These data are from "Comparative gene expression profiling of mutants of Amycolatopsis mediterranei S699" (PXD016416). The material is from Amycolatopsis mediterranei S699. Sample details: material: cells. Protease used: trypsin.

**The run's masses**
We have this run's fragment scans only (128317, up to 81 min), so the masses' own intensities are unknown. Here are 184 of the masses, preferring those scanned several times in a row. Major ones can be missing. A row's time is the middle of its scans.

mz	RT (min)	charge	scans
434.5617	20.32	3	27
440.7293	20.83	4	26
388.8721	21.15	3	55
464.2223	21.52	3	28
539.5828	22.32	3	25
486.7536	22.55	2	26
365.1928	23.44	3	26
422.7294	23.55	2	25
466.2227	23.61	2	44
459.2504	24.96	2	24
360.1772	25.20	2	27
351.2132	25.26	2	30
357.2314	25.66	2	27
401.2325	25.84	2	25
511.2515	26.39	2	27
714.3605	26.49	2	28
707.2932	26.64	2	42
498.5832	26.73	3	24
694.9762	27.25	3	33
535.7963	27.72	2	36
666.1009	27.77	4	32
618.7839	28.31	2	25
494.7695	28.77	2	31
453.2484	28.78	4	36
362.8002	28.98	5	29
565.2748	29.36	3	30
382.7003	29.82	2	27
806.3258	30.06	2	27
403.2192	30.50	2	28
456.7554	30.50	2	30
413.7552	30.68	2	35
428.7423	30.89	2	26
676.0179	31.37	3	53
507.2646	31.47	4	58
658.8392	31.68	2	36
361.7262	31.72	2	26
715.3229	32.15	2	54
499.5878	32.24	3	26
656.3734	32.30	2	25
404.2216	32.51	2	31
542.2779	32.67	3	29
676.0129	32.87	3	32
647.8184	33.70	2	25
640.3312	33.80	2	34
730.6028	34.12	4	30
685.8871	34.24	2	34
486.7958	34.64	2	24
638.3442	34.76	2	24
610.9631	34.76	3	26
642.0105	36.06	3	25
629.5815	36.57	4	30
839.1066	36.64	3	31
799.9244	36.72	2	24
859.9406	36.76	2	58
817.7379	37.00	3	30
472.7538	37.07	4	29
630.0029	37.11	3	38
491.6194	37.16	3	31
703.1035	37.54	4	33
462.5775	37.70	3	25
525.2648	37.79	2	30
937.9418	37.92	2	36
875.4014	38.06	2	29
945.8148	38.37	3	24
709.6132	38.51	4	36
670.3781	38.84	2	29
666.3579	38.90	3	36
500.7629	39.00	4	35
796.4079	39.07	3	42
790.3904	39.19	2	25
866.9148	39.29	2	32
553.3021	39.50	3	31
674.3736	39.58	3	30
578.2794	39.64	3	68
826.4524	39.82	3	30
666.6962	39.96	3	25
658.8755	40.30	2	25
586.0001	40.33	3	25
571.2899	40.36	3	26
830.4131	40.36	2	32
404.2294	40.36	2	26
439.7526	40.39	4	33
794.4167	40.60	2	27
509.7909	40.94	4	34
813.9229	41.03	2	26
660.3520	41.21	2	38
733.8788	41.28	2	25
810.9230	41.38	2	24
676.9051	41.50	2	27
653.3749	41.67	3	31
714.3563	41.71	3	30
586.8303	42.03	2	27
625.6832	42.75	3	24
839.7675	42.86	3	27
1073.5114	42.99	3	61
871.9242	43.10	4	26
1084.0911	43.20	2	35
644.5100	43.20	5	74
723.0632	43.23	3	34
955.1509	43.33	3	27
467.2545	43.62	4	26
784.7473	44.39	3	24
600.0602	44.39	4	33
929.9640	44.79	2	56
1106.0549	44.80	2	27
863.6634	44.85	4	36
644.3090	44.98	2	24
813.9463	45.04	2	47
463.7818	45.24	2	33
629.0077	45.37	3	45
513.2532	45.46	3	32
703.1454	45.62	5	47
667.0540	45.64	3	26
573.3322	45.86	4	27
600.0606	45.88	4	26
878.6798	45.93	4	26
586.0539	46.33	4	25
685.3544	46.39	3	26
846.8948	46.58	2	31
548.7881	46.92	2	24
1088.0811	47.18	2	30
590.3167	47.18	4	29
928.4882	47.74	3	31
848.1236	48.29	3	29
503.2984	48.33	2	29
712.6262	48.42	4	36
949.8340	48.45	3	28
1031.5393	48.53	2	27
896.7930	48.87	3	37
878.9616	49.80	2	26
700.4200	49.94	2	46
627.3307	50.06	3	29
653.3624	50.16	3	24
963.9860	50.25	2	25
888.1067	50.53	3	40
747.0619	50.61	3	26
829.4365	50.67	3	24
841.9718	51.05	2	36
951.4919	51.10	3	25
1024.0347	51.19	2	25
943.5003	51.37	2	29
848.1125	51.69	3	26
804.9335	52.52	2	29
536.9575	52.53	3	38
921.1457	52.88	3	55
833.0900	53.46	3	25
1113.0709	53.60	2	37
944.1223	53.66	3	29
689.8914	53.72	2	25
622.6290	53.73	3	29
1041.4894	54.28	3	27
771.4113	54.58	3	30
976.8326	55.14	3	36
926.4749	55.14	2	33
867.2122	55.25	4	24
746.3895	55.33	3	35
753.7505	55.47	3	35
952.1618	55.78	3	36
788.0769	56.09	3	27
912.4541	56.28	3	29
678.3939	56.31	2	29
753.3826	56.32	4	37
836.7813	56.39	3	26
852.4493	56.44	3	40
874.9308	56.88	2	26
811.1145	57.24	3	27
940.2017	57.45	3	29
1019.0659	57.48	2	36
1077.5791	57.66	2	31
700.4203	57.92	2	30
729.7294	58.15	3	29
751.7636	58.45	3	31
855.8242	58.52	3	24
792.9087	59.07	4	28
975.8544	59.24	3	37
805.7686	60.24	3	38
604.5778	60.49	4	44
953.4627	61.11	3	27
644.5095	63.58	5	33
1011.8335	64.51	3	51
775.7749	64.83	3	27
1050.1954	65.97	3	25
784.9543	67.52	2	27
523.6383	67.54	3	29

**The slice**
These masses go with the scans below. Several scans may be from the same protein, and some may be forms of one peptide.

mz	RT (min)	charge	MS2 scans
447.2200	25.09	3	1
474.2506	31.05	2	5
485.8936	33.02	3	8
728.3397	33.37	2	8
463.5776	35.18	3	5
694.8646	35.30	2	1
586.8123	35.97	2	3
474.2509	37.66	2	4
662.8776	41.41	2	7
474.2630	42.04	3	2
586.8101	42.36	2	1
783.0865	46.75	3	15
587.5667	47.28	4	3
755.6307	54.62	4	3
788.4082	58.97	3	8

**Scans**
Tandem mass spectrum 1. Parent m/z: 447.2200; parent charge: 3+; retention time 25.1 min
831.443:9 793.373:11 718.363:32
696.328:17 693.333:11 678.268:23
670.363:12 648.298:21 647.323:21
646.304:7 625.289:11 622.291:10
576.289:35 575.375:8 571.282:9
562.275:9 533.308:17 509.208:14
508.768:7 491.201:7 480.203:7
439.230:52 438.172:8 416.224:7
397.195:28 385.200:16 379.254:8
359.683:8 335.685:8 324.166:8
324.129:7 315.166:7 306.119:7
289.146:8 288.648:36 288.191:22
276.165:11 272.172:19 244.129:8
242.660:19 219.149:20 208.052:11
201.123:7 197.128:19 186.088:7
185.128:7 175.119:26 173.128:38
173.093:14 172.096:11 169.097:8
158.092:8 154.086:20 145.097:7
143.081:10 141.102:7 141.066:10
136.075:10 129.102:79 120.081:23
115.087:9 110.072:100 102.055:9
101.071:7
Ions assigned: [(175.119, "y(1) +R"), (276.165, "y(2) +T"), (439.230, "y(3) +Y"), (576.289, "y(4) +H"), (288.648, "y(4)++"), (647.323, "y(5) +A"), (324.166, "y(5)++"), (718.363, "y(6) +A"), (359.683, "y(6)++"), (831.443, "y(7) +L"), (416.224, "y(7)++"), (508.768, "y(9)++ +NA"), (385.200, "y(10)+++ +H"), (324.129, "b(3) +ADH"), (438.172, "b(4) +N"), (509.208, "b(5) +A"), (622.291, "b(6) +L"), (693.333, "b(7) +A"), (158.092, "y(1)-NH3"), (315.166, "y(5)-H2O++"), (306.119, "b(3)-H2O"), (491.201, "b(5)-H2O"), (115.087, "internal AA-CO"), (143.081, "internal AA"), (185.128, "internal AL"), (186.088, "internal NA"), (110.072, "Imm-H"), (136.075, "Imm-Y")]
Best candidate: ADHNALAAHYTR
P(correct): 99%
Protein: Kynureninase (RAM_35725, A0A9R0P3I3)

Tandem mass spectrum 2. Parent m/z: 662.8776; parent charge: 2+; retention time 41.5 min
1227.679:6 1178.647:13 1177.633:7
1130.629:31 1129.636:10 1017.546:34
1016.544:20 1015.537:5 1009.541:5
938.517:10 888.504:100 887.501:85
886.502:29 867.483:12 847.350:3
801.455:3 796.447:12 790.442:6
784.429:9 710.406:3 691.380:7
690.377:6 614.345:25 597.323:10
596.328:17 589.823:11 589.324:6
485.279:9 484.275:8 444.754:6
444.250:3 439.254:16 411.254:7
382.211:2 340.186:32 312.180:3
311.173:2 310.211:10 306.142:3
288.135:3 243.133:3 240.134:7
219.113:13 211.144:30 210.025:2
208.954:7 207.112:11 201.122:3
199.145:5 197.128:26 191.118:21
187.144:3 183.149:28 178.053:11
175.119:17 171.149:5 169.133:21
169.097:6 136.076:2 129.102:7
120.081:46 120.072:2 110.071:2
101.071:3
Ions assigned: [(175.119, "y(1) +R"), (589.324, "y(5)"), (690.377, "y(6) +T"), (886.502, "y(8) +PV"), (1015.537, "y(9) +E"), (197.128, "b(2) +VP"), (310.211, "b(3) +L"), (439.254, "b(4) +E"), (169.133, "a(2)")]
Best candidate: VPLEPVTTLAER
P(correct): 99%
Protein: Kynureninase (RAM_35725, A0A9R0P3I3)
Likely also present: FASFDDEPAAAASIGQVHR (3+, m/z 663.65): b(2) 219.113, b(3) 306.142, y(2) 312.180, y(5) 596.328, y(7) 796.447, y(8) 867.483, y(9) 938.517

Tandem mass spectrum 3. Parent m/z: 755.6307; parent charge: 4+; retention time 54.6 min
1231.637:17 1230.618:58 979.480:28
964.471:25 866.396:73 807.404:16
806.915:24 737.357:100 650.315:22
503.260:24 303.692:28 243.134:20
Ions assigned: [(503.260, "y(5)"), (650.315, "y(6) +F"), (737.357, "y(7) +S"), (866.396, "y(8) +E"), (979.480, "y(9) +L"), (1230.618, "b(11)"), (806.915, "b(15)++"), (964.471, "b(18)++ +EEG"), (243.134, "internal LE")]
Best candidate: LLLSGHSHQAWPDVAEEGLLESFADAAR
P(correct): 90%
Protein: Kynureninase (RAM_35725, A0A9R0P3I3)

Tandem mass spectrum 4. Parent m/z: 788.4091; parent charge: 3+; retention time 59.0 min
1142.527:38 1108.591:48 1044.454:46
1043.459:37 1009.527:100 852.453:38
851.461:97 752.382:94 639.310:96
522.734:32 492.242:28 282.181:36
Ions assigned: [(492.242, "y(4)"), (639.310, "y(5) +F"), (752.382, "y(6) +L"), (851.461, "y(7) +V"), (1009.527, "y(9) +SA"), (1108.591, "y(10) +V"), (1043.459, "b(11)"), (1142.527, "b(12) +V"), (1044.454, "b(11) 13C")]
Best candidate: VAGEVNDDTAAVLVSAVLFETSR
P(correct): 90%
Protein: Kynureninase (RAM_35725, A0A9R0P3I3)

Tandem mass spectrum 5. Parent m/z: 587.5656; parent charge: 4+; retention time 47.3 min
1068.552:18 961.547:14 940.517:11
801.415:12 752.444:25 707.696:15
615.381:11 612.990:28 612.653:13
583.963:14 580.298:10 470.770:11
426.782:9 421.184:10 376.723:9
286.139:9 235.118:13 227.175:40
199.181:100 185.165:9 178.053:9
Ions assigned: [(615.381, "y(5)"), (752.444, "y(6) +H"), (376.723, "y(6)++"), (940.517, "y(8) +ST"), (470.770, "y(8)++"), (801.415, "y(15)++"), (580.298, "y(16)+++ +H"), (612.653, "y(17)+++ +P"), (707.696, "y(20)+++ +LGD"), (227.175, "b(2) +LL"), (199.181, "a(2)"), (235.118, "internal PH"), (286.139, "internal LGD"), (421.184, "internal PHGE"), (612.990, "y(17)+++ 13C")]
Best candidate: LLLGDPHGEYALGASTHDLVLR
P(correct): 90%
Protein: Kynureninase (RAM_35725, A0A9R0P3I3)

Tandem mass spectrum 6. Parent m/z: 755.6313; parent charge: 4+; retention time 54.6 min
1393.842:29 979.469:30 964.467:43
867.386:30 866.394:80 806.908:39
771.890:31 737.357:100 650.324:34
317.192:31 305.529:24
The same precursor as scan 3 and at about the same time. Recurring here: that scan's b(15)++, b(18)++, y(6), y(7), y(8) and y(9).
Ions assigned: [(317.192, "y(3) +AAR"), (650.324, "y(6) +FAD"), (737.357, "y(7) +S"), (866.394, "y(8) +E"), (979.469, "y(9) +L"), (806.908, "b(15)++"), (964.467, "b(18)++ +EEG")]
Best candidate: LLLSGHSHQAWPDVAEEGLLESFADAAR
P(correct): 90%
Protein: Kynureninase (RAM_35725, A0A9R0P3I3)

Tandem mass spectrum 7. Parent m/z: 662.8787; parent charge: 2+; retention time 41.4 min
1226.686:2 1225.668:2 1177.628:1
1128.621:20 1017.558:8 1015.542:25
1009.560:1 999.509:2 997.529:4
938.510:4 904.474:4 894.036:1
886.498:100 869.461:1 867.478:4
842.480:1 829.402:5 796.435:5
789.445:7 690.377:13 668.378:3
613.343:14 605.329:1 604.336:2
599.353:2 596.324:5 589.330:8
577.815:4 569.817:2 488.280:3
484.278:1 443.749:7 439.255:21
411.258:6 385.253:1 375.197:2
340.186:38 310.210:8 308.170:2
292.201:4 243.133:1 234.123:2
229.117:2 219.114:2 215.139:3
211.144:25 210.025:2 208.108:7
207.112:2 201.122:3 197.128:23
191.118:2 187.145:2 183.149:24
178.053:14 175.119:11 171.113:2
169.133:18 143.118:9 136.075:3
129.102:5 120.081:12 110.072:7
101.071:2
The same precursor as scan 2 and at about the same time. Recurring here: scan 2's b(2), b(3), b(4), y(1), y(5), y(6), y(8) and y(9).
Ions assigned: [(175.119, "y(1) +R"), (375.197, "y(3) +AE"), (488.280, "y(4) +L"), (589.330, "y(5) +T"), (690.377, "y(6) +T"), (789.445, "y(7) +V"), (886.498, "y(8) +P"), (443.749, "y(8)++"), (1015.542, "y(9) +E"), (1128.621, "y(10) +L"), (1225.668, "y(11) +P"), (613.343, "y(11)++"), (197.128, "b(2) +VP"), (310.210, "b(3) +L"), (439.255, "b(4) +E"), (869.461, "y(8)-NH3"), (997.529, "y(9)-H2O"), (604.336, "y(11)-H2O++"), (292.201, "b(3)-H2O"), (169.133, "a(2)"), (411.258, "a(4)"), (183.149, "internal PL-CO"), (187.145, "internal TL-CO"), (201.122, "internal VT"), (211.144, "internal PL"), (215.139, "internal TL"), (243.133, "internal LE"), (340.186, "internal PLE")]
Best candidate: VPLEPVTTLAER
P(correct): 99%
Protein: Kynureninase (RAM_35725, A0A9R0P3I3)
Likely also present: FASFDDEPAAAASIGQVHR (3+, m/z 663.65): b(2) 219.114, y(5) 596.324, y(7) 796.435, y(8) 867.478, y(9) 938.510

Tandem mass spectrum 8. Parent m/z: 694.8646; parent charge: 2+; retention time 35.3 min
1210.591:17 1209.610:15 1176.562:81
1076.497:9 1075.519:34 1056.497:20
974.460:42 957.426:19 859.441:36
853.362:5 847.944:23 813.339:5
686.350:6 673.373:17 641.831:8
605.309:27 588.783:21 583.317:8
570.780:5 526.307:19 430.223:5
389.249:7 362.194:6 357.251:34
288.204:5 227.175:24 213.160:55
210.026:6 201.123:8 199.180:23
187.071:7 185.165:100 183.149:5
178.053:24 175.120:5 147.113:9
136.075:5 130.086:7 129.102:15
Ions assigned: [(175.120, "y(1) +R"), (288.204, "y(2) +L"), (389.249, "y(3) +T"), (526.307, "y(4) +H"), (673.373, "y(5) +F"), (859.441, "y(7) +GE"), (430.223, "y(7)++"), (974.460, "y(8) +D"), (1075.519, "y(9) +T"), (1176.562, "y(10) +T"), (588.783, "y(10)++"), (213.160, "b(2) +LV"), (957.426, "y(8)-NH3"), (185.165, "a(2)"), (686.350, "precursor-NH3++"), (187.071, "internal GE"), (201.123, "internal VT")]
Best candidate: LVTTDGEFHTLR
P(correct): 99%
Protein: Kynureninase (RAM_35725, A0A9R0P3I3)

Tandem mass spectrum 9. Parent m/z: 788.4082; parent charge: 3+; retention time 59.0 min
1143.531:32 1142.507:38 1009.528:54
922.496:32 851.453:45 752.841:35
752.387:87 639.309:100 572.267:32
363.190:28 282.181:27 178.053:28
The same precursor as scan 4 and at about the same time. Shared peaks include scan 4's y(5), y(6), y(7) and y(9).
Ions assigned: [(639.309, "y(5)"), (752.387, "y(6) +L"), (851.453, "y(7) +V"), (922.496, "y(8) +A"), (1009.528, "y(9) +S")]
Best candidate: VAGEVNDDTAAVLVSAVLFETSR
P(correct): 60%
Alternative assignments: another sequence or form [40%]
Protein: Kynureninase (RAM_35725, A0A9R0P3I3), if the peptide is right

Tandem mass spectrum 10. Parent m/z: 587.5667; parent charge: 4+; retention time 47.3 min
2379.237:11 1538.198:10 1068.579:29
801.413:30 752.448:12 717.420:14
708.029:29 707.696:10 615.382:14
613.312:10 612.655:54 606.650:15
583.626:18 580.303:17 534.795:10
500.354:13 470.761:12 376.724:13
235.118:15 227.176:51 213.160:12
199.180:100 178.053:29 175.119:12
Same precursor as scan 5 and at about the same time. Recurring here: scan 5's y(5), y(6), y(6)++, y(8)++, y(15)++, y(16)+++, y(17)+++ and y(20)+++.
Ions assigned: [(175.119, "y(1) +R"), (500.354, "y(4) +LVL"), (615.382, "y(5) +D"), (752.448, "y(6) +H"), (376.724, "y(6)++"), (470.761, "y(8)++ +ST"), (1068.579, "y(10) +GA"), (534.795, "y(10)++"), (801.413, "y(15)++"), (580.303, "y(16)+++ +H"), (612.655, "y(17)+++ +P"), (707.696, "y(20)+++ +LGD"), (227.176, "b(2) +LL"), (199.180, "a(2)"), (213.160, "internal LV"), (235.118, "internal PH")]
Best candidate: LLLGDPHGEYALGASTHDLVLR
P(correct): 90%
Protein: Kynureninase (RAM_35725, A0A9R0P3I3)

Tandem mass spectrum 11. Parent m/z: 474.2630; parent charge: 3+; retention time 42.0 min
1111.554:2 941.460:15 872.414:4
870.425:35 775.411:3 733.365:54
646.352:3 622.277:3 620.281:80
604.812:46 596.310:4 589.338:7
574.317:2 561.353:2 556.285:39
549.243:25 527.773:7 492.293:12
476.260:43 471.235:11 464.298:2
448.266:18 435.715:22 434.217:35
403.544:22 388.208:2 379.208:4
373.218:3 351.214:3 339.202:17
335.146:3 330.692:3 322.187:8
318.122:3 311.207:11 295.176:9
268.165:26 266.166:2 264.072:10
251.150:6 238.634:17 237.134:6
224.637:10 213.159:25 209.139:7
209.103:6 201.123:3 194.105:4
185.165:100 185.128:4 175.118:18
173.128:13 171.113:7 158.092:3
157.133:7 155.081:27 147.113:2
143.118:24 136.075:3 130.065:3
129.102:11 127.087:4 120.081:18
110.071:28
Ions assigned: [(175.118, "y(1) +R"), (335.146, "y(2) +C(+57.02)"), (434.217, "y(3) +V"), (549.243, "y(4) +D"), (620.281, "y(5) +A"), (733.365, "y(6) +L"), (870.425, "y(7) +H"), (435.715, "y(7)++"), (941.460, "y(8) +A"), (471.235, "y(8)++"), (527.773, "y(9)++ +L"), (556.285, "y(10)++ +G"), (604.812, "y(11)++ +P"), (403.544, "y(11)+++"), (213.159, "b(2) +LV"), (158.092, "y(1)-NH3"), (318.122, "y(2)-NH3"), (185.165, "a(2)"), (127.087, "internal PG-CO"), (143.118, "internal GL-CO"), (155.081, "internal PG"), (157.133, "internal LA-CO"), (171.113, "internal GL"), (185.128, "internal LA"), (209.103, "internal AH"), (251.150, "internal HL"), (268.165, "internal PGL"), (322.187, "internal LAH"), (339.202, "internal PGLA"), (379.208, "internal GLAH"), (476.260, "internal PGLAH"), (110.071, "Imm-H")]
Best candidate: LVPGLAHLADVC(+57.02)R
P(correct): 99%
Protein: Kynureninase (RAM_35725, A0A9R0P3I3)

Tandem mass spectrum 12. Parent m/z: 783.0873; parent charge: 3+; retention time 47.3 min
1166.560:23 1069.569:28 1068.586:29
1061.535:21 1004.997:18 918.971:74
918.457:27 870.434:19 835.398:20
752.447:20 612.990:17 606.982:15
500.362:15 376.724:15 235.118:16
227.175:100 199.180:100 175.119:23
The same neutral mass as scan 10, at another charge and at about the same time. The peaks in common include that scan's b(2), y(1), y(4), y(6), y(6)++ and y(10).
Ions assigned: [(175.119, "y(1) +R"), (500.362, "y(4) +LVL"), (752.447, "y(6) +HD"), (376.724, "y(6)++"), (1068.586, "y(10)"), (918.457, "y(17)++"), (227.175, "b(2) +LL"), (199.180, "a(2)"), (235.118, "internal PH")]
Best candidate: LLLGDPHGEYALGASTHDLVLR
P(correct): 90%
Protein: Kynureninase (RAM_35725, A0A9R0P3I3)

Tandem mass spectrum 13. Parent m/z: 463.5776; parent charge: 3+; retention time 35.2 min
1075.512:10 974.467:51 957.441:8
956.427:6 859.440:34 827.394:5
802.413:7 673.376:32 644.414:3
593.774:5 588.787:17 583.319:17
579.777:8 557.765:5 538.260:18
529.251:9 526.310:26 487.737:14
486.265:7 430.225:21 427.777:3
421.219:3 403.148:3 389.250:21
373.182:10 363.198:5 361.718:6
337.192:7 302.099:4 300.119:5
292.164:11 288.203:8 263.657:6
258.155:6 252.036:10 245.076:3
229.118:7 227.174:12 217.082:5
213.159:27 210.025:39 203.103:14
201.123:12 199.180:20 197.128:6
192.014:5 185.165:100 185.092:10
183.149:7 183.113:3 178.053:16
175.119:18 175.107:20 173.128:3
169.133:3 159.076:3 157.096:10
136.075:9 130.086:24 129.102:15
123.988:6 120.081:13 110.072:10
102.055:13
Same neutral mass as scan 8, at another charge and at about the same time. The peaks in common include scan 8's y(3), y(4), y(5), y(7), y(7)++, y(8), y(9) and y(10)++.
Ions assigned: [(175.119, "y(1) +R"), (288.203, "y(2) +L"), (389.250, "y(3) +T"), (526.310, "y(4) +H"), (263.657, "y(4)++"), (673.376, "y(5) +F"), (337.192, "y(5)++"), (802.413, "y(6) +E"), (859.440, "y(7) +G"), (430.225, "y(7)++"), (974.467, "y(8) +D"), (487.737, "y(8)++"), (1075.512, "y(9) +T"), (538.260, "y(9)++"), (588.787, "y(10)++ +T"), (213.159, "b(2) +LV"), (421.219, "y(7)-H2O++"), (957.441, "y(8)-NH3"), (529.251, "y(9)-H2O++"), (579.777, "y(10)-H2O++"), (185.165, "a(2)"), (173.128, "internal VT-CO"), (175.107, "internal TT-CO"), (183.113, "internal VT-H2O"), (185.092, "internal TT-H2O"), (201.123, "internal VT"), (203.103, "internal TT"), (217.082, "internal TD"), (302.099, "internal DGE"), (403.148, "internal TDGE"), (102.055, "Imm-E"), (110.072, "Imm-H"), (120.081, "Imm-F")]
Best candidate: LVTTDGEFHTLR
P(correct): 99%
Protein: Kynureninase (RAM_35725, A0A9R0P3I3)

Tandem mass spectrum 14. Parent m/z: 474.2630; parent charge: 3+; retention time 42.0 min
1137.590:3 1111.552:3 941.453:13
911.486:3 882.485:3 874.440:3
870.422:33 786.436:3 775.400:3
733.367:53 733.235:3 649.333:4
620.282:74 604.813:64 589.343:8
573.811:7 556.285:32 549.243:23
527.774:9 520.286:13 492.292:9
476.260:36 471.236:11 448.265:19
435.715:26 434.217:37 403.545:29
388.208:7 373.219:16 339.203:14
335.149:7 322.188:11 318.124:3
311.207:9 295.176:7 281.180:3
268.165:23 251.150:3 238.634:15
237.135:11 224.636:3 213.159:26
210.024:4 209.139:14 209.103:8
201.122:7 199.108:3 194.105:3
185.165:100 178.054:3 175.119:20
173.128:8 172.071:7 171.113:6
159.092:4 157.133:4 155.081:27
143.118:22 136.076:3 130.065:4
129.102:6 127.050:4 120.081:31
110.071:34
The same precursor as scan 11 and at about the same time. The peaks in common include that scan's y(7), y(7)++, y(8), y(8)++, y(9)++, y(10)++, y(11)++ and y(11)+++.
Ions assigned: [(175.119, "y(1) +R"), (335.149, "y(2) +C(+57.02)"), (434.217, "y(3) +V"), (549.243, "y(4) +D"), (620.282, "y(5) +A"), (733.367, "y(6) +L"), (870.422, "y(7) +H"), (435.715, "y(7)++"), (941.453, "y(8) +A"), (471.236, "y(8)++"), (527.774, "y(9)++ +L"), (1111.552, "y(10) +G"), (556.285, "y(10)++"), (604.813, "y(11)++ +P"), (403.545, "y(11)+++"), (213.159, "b(2) +LV"), (318.124, "y(2)-NH3"), (185.165, "a(2)"), (143.118, "internal GL-CO"), (155.081, "internal PG"), (171.113, "internal GL"), (209.103, "internal AH"), (251.150, "internal HL"), (268.165, "internal PGL"), (322.188, "internal LAH"), (339.203, "internal PGLA"), (476.260, "internal PGLAH"), (589.343, "internal PGLAHL"), (110.071, "Imm-H")]
Best candidate: LVPGLAHLADVC(+57.02)R
P(correct): 99%
Protein: Kynureninase (RAM_35725, A0A9R0P3I3)

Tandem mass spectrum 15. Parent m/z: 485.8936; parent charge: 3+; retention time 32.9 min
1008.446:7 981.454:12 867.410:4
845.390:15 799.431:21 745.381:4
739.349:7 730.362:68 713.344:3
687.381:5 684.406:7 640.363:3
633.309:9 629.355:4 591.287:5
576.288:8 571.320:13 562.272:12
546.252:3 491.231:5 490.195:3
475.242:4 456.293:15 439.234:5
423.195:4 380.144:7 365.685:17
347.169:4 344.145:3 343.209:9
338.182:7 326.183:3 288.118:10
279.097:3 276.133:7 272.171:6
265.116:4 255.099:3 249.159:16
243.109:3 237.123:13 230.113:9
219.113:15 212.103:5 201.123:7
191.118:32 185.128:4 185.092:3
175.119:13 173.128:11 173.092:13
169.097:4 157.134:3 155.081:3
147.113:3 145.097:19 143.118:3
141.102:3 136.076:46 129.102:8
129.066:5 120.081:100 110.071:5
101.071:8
Ions assigned: [(175.119, "y(1) +R"), (338.182, "y(2) +Y"), (475.242, "y(3) +H"), (562.272, "y(4) +S"), (633.309, "y(5) +A"), (730.362, "y(6) +P"), (365.685, "y(6)++"), (845.390, "y(7) +D"), (423.195, "y(7)++"), (1008.446, "y(8) +Y"), (219.113, "b(2) +FA"), (276.133, "b(3) +G"), (347.169, "b(4) +A"), (546.252, "y(9)-H2O++"), (191.118, "a(2)"), (101.071, "internal AG-CO"), (129.066, "internal AG"), (141.102, "internal PA-CO"), (145.097, "internal AT-CO"), (155.081, "internal AT-H2O"), (169.097, "internal PA"), (173.092, "internal AT"), (212.103, "internal GAT-H2O"), (230.113, "internal GAT"), (237.123, "internal TY-CO"), (265.116, "internal TY"), (279.097, "internal YD"), (380.144, "internal TYD"), (110.071, "Imm-H"), (120.081, "Imm-F"), (136.076, "Imm-Y")]
Best candidate: FAGATYDPASHYR
P(correct): 99%
Protein: Kynureninase (RAM_35725, A0A9R0P3I3)
Likely also present: YLTVNQYHTYR (3+, m/z 486.58): y(4) 576.288, y(5) 739.349, y(6) 867.410, y(7) 981.454

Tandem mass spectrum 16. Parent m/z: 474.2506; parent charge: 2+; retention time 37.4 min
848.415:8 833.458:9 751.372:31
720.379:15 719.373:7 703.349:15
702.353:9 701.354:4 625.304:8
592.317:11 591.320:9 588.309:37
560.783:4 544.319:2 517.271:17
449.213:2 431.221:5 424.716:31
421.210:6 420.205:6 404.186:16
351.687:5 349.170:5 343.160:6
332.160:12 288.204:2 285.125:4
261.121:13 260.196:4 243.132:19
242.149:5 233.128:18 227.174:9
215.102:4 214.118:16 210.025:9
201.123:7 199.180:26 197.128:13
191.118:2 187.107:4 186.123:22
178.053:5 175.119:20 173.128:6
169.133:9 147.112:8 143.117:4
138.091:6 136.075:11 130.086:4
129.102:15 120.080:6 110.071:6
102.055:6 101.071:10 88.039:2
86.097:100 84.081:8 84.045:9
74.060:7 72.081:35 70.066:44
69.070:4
Ions assigned: [(175.119, "y(1) +R"), (404.186, "y(4) +GGD"), (517.271, "y(5) +I"), (588.309, "y(6) +A"), (751.372, "y(7) +Y"), (424.716, "y(8)++ +P"), (197.128, "b(2) +VP"), (169.133, "a(2)"), (233.128, "internal PY-CO"), (242.149, "internal AIG"), (261.121, "internal PY"), (332.160, "internal PYA"), (343.160, "internal IGGD"), (70.066, "Imm-P"), (72.081, "Imm-V"), (86.097, "Imm-L/I"), (88.039, "Imm-D"), (136.075, "Imm-Y")]
Best candidate: VPYAIGGDR
P(correct): 99%
Protein: Kynureninase (RAM_35725, A0A9R0P3I3)

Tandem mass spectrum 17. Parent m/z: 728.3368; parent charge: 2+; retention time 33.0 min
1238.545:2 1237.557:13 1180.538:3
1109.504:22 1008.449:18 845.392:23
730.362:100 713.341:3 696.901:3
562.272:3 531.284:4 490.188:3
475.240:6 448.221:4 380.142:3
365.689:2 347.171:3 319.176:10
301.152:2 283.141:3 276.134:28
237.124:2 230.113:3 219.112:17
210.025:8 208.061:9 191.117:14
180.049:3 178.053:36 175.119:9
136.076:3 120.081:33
Same neutral mass as scan 15, at another charge and at about the same time. Recurring here: that scan's b(4), y(1), y(3), y(4), y(6), y(6)++, y(7) and y(8).
Ions assigned: [(175.119, "y(1) +R"), (475.240, "y(3) +HY"), (562.272, "y(4) +S"), (730.362, "y(6) +PA"), (365.689, "y(6)++"), (845.392, "y(7) +D"), (1008.449, "y(8) +Y"), (1109.504, "y(9) +T"), (1180.538, "y(10) +A"), (1237.557, "y(11) +G"), (219.112, "b(2) +FA"), (276.134, "b(3) +G"), (347.171, "b(4) +A"), (448.221, "b(5) +T"), (713.341, "y(6)-NH3"), (191.117, "a(2)"), (319.176, "a(4)"), (230.113, "internal GAT"), (301.152, "internal AGAT"), (380.142, "internal TYD"), (120.081, "Imm-F"), (136.076, "Imm-Y")]
Best candidate: FAGATYDPASHYR
P(correct): 99%
Protein: Kynureninase (RAM_35725, A0A9R0P3I3)

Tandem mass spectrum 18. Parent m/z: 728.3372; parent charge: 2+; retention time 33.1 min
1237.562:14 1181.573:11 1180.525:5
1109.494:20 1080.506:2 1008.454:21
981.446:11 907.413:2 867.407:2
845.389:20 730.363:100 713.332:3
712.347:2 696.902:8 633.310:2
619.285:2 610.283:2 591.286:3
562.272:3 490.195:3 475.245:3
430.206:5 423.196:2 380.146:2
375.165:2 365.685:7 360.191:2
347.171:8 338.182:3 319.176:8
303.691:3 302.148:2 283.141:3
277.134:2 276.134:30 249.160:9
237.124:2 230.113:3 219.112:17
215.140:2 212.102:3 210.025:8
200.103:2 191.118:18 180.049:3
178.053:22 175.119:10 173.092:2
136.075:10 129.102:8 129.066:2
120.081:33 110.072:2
The same precursor as scan 17 and at about the same time. Shared peaks include that scan's y(4), y(6), y(6)++, y(7), y(8), y(9), y(10) and y(11).
Ions assigned: [(175.119, "y(1) +R"), (338.182, "y(2) +Y"), (475.245, "y(3) +H"), (562.272, "y(4) +S"), (633.310, "y(5) +A"), (730.363, "y(6) +P"), (365.685, "y(6)++"), (845.389, "y(7) +D"), (423.196, "y(7)++"), (1008.454, "y(8) +Y"), (1109.494, "y(9) +T"), (1180.525, "y(10) +A"), (1237.562, "y(11) +G"), (619.285, "y(11)++"), (219.112, "b(2) +FA"), (276.134, "b(3) +G"), (347.171, "b(4) +A"), (712.347, "y(6)-H2O"), (713.332, "y(6)-NH3"), (610.283, "y(11)-H2O++"), (430.206, "b(5)-H2O"), (191.118, "a(2)"), (319.176, "a(4)"), (129.066, "internal AG"), (173.092, "internal AT"), (200.103, "internal AGA"), (212.102, "internal GAT-H2O"), (230.113, "internal GAT"), (380.146, "internal TYD"), (110.072, "Imm-H"), (120.081, "Imm-F"), (136.075, "Imm-Y")]
Best candidate: FAGATYDPASHYR
P(correct): 99%
Protein: Kynureninase (RAM_35725, A0A9R0P3I3)

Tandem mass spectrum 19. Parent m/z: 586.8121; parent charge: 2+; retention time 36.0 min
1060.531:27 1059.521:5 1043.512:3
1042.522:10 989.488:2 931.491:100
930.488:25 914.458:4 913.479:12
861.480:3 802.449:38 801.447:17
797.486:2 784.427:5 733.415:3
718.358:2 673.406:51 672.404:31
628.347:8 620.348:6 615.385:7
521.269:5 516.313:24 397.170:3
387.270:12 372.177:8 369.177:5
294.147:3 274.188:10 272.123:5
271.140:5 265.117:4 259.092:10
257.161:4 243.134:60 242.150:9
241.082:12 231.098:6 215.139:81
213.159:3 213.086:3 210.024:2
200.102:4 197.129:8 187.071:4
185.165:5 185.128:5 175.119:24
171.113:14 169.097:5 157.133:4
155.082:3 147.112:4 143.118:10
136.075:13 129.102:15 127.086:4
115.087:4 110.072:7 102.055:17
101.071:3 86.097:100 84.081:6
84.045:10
Ions assigned: [(175.119, "y(1) +R"), (274.188, "y(2) +V"), (387.270, "y(3) +I"), (516.313, "y(4) +E"), (615.385, "y(5) +V"), (672.404, "y(6) +G"), (801.447, "y(7) +E"), (930.488, "y(8) +E"), (243.134, "b(2) +LE"), (372.177, "b(3) +E"), (257.161, "y(2)-NH3"), (784.427, "y(7)-NH3"), (521.269, "y(9)-H2O++"), (215.139, "a(2)"), (185.165, "internal IV-CO"), (187.071, "internal EG"), (213.159, "internal IV"), (231.098, "internal EE-CO"), (241.082, "internal EE-H2O"), (259.092, "internal EE"), (84.045, "Imm-E-H2O"), (86.097, "Imm-L/I"), (102.055, "Imm-E")]
Best candidate: LEEEGVEIVR
P(correct): 99%
Protein: Kynureninase (RAM_35725, A0A9R0P3I3)

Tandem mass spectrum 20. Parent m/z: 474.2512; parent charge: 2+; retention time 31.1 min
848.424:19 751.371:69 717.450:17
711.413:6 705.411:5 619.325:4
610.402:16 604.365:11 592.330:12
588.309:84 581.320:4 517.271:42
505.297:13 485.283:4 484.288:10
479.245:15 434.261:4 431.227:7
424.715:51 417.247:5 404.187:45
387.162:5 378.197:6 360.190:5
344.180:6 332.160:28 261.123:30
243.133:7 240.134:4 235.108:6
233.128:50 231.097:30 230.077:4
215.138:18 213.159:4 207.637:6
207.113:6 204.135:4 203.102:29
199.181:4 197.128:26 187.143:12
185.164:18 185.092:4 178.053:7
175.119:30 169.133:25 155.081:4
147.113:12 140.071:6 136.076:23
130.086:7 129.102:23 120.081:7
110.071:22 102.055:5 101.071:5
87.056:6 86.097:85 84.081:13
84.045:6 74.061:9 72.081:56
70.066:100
Same precursor as scan 16, but 6 min earlier. Recurring here: scan 16's b(2), y(1), y(4), y(5), y(6), y(7) and y(8)++.
Ions assigned: [(175.119, "y(1) +R"), (404.187, "y(4) +GGD"), (517.271, "y(5) +I"), (588.309, "y(6) +A"), (751.371, "y(7) +Y"), (848.424, "y(8) +P"), (424.715, "y(8)++"), (197.128, "b(2) +VP"), (360.190, "b(3) +Y"), (431.227, "b(4) +A"), (387.162, "y(4)-NH3"), (169.133, "a(2)"), (207.113, "internal YA-CO"), (230.077, "internal GGD"), (233.128, "internal PY-CO"), (235.108, "internal YA"), (261.123, "internal PY"), (332.160, "internal PYA"), (70.066, "Imm-P"), (72.081, "Imm-V"), (86.097, "Imm-L/I"), (136.076, "Imm-Y")]
Best candidate: VPYAIGGDR
P(correct): 99%
Protein: Kynureninase (RAM_35725, A0A9R0P3I3)

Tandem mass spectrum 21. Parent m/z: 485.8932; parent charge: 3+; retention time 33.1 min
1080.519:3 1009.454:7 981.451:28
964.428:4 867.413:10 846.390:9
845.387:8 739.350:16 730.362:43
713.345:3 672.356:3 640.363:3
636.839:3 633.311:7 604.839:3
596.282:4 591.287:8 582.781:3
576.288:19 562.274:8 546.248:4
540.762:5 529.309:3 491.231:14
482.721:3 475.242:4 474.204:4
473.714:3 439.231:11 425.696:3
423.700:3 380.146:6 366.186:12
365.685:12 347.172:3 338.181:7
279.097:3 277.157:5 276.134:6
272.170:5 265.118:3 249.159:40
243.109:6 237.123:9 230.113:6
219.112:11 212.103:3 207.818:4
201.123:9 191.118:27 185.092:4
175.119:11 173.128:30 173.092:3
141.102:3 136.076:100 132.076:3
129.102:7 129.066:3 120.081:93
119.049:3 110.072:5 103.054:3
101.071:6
The same precursor as scan 15 and at about the same time. The peaks in common include that scan's y(1), y(2), y(3), y(4), y(5), y(6), y(6)++ and y(7).
Ions assigned: [(175.119, "y(1) +R"), (338.181, "y(2) +Y"), (475.242, "y(3) +H"), (562.274, "y(4) +S"), (633.311, "y(5) +A"), (730.362, "y(6) +P"), (365.685, "y(6)++"), (845.387, "y(7) +D"), (219.112, "b(2) +FA"), (276.134, "b(3) +G"), (347.172, "b(4) +A"), (546.248, "y(9)-H2O++"), (191.118, "a(2)"), (101.071, "internal AG-CO"), (129.066, "internal AG"), (173.092, "internal AT"), (212.103, "internal GAT-H2O"), (230.113, "internal GAT"), (237.123, "internal TY-CO"), (265.118, "internal TY"), (279.097, "internal YD"), (380.146, "internal TYD"), (110.072, "Imm-H"), (120.081, "Imm-F"), (136.076, "Imm-Y")]
Best candidate: FAGATYDPASHYR
P(correct): 99%
Protein: Kynureninase (RAM_35725, A0A9R0P3I3)
Likely also present: YLTVNQYHTYR (3+, m/z 486.58): b(2) 277.157, y(3) 439.231, y(4) 576.288, y(5) 739.350, y(6) 867.413, y(7) 981.451, y(8) 1080.519

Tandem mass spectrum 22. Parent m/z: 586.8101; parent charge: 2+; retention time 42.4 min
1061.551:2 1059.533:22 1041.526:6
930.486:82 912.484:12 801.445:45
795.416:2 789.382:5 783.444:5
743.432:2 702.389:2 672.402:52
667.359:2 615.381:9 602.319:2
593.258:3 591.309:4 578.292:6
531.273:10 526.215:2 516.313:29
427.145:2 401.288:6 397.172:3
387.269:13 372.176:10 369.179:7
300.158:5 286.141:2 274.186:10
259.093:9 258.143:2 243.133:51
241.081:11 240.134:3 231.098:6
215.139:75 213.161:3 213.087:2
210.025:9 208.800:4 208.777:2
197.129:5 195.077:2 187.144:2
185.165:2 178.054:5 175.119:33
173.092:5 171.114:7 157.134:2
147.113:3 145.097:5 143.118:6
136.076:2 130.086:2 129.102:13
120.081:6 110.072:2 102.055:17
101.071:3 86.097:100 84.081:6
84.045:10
Same precursor as scan 19, but 6 min later. Shared peaks include that scan's y(1), y(2), y(3), y(4), y(5), y(6), y(7) and y(8).
Ions assigned: [(175.119, "y(1) +R"), (274.186, "y(2) +V"), (387.269, "y(3) +I"), (516.313, "y(4) +E"), (615.381, "y(5) +V"), (672.402, "y(6) +G"), (801.445, "y(7) +E"), (930.486, "y(8) +E"), (1059.533, "y(9) +E"), (243.133, "b(2) +LE"), (372.176, "b(3) +E"), (912.484, "y(8)-H2O"), (1041.526, "y(9)-H2O"), (215.139, "a(2)"), (578.292, "precursor-NH3++"), (185.165, "internal IV-CO"), (213.161, "internal IV"), (231.098, "internal EE-CO"), (241.081, "internal EE-H2O"), (259.093, "internal EE"), (286.141, "internal EGV"), (84.045, "Imm-E-H2O"), (86.097, "Imm-L/I"), (102.055, "Imm-E")]
Best candidate: LEEEGVEIVR
P(correct): 99%
Protein: Kynureninase (RAM_35725, A0A9R0P3I3)

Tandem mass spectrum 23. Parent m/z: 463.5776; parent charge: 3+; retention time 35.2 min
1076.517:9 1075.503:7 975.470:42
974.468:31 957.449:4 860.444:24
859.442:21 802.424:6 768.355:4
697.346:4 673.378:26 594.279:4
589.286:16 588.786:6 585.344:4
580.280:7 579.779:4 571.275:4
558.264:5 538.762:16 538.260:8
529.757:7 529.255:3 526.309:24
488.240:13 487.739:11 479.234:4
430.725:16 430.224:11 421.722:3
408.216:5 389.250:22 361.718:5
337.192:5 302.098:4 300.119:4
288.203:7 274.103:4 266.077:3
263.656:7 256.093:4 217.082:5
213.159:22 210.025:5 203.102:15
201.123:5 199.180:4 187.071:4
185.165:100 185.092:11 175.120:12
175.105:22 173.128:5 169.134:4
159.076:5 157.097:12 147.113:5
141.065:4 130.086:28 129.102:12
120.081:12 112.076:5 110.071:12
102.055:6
Same precursor as scan 13 and at about the same time. Recurring here: that scan's y(5)++, y(6), y(7), y(7)++, y(8), y(8)++, y(9)++ and y(10)++.
Ions assigned: [(175.120, "y(1) +R"), (288.203, "y(2) +L"), (389.250, "y(3) +T"), (526.309, "y(4) +H"), (263.656, "y(4)++"), (673.378, "y(5) +F"), (337.192, "y(5)++"), (802.424, "y(6) +E"), (859.442, "y(7) +G"), (430.224, "y(7)++"), (974.468, "y(8) +D"), (487.739, "y(8)++"), (538.260, "y(9)++ +T"), (588.786, "y(10)++ +T"), (213.159, "b(2) +LV"), (957.449, "y(8)-NH3"), (529.255, "y(9)-H2O++"), (579.779, "y(10)-H2O++"), (185.165, "a(2)"), (159.076, "internal GE-CO"), (173.128, "internal VT-CO"), (185.092, "internal TT-H2O"), (187.071, "internal GE"), (201.123, "internal VT"), (203.102, "internal TT"), (217.082, "internal TD"), (256.093, "internal TDG-H2O"), (274.103, "internal TDG"), (302.098, "internal DGE"), (102.055, "Imm-E"), (110.071, "Imm-H"), (120.081, "Imm-F"), (488.240, "y(8)++ 13C")]
Best candidate: LVTTDGEFHTLR
P(correct): 99%
Protein: Kynureninase (RAM_35725, A0A9R0P3I3)

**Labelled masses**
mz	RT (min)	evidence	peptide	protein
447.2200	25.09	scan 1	ADHNALAAHYTR	Kynureninase (A0A9R0P3I3)
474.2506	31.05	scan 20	VPYAIGGDR	Kynureninase (A0A9R0P3I3)
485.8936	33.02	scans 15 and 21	FAGATYDPASHYR	Kynureninase (A0A9R0P3I3)
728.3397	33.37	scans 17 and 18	FAGATYDPASHYR	Kynureninase (A0A9R0P3I3)
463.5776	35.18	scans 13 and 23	LVTTDGEFHTLR	Kynureninase (A0A9R0P3I3)
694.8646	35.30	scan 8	LVTTDGEFHTLR	Kynureninase (A0A9R0P3I3)
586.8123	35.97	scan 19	LEEEGVEIVR	Kynureninase (A0A9R0P3I3)
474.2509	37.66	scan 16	VPYAIGGDR	Kynureninase (A0A9R0P3I3)
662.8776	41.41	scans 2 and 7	VPLEPVTTLAER	Kynureninase (A0A9R0P3I3)
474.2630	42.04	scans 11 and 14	LVPGLAHLADVC(+57.02)R	Kynureninase (A0A9R0P3I3)
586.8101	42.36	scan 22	LEEEGVEIVR	Kynureninase (A0A9R0P3I3)
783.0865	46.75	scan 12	LLLGDPHGEYALGASTHDLVLR	Kynureninase (A0A9R0P3I3)
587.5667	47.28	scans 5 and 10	LLLGDPHGEYALGASTHDLVLR	Kynureninase (A0A9R0P3I3)
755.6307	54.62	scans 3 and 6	LLLSGHSHQAWPDVAEEGLLESFADAAR	Kynureninase (A0A9R0P3I3)
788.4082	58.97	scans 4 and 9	VAGEVNDDTAAVLVSAVLFETSR	Kynureninase (A0A9R0P3I3)

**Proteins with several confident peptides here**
- Scans 1, 2, 3, 4, 5, 6, 7, 8, 10, 11, 12, 13, 14, 15, 16, 17, 18, 19, 20, 21, 22 and 23: 10 peptides of Kynureninase (RAM_35725, A0A9R0P3I3). These scans cover residues 9-20, 27-54, 76-97, 110-121, 127-184 and 264-285 of its 397 residues. Scan 9 may belong here too.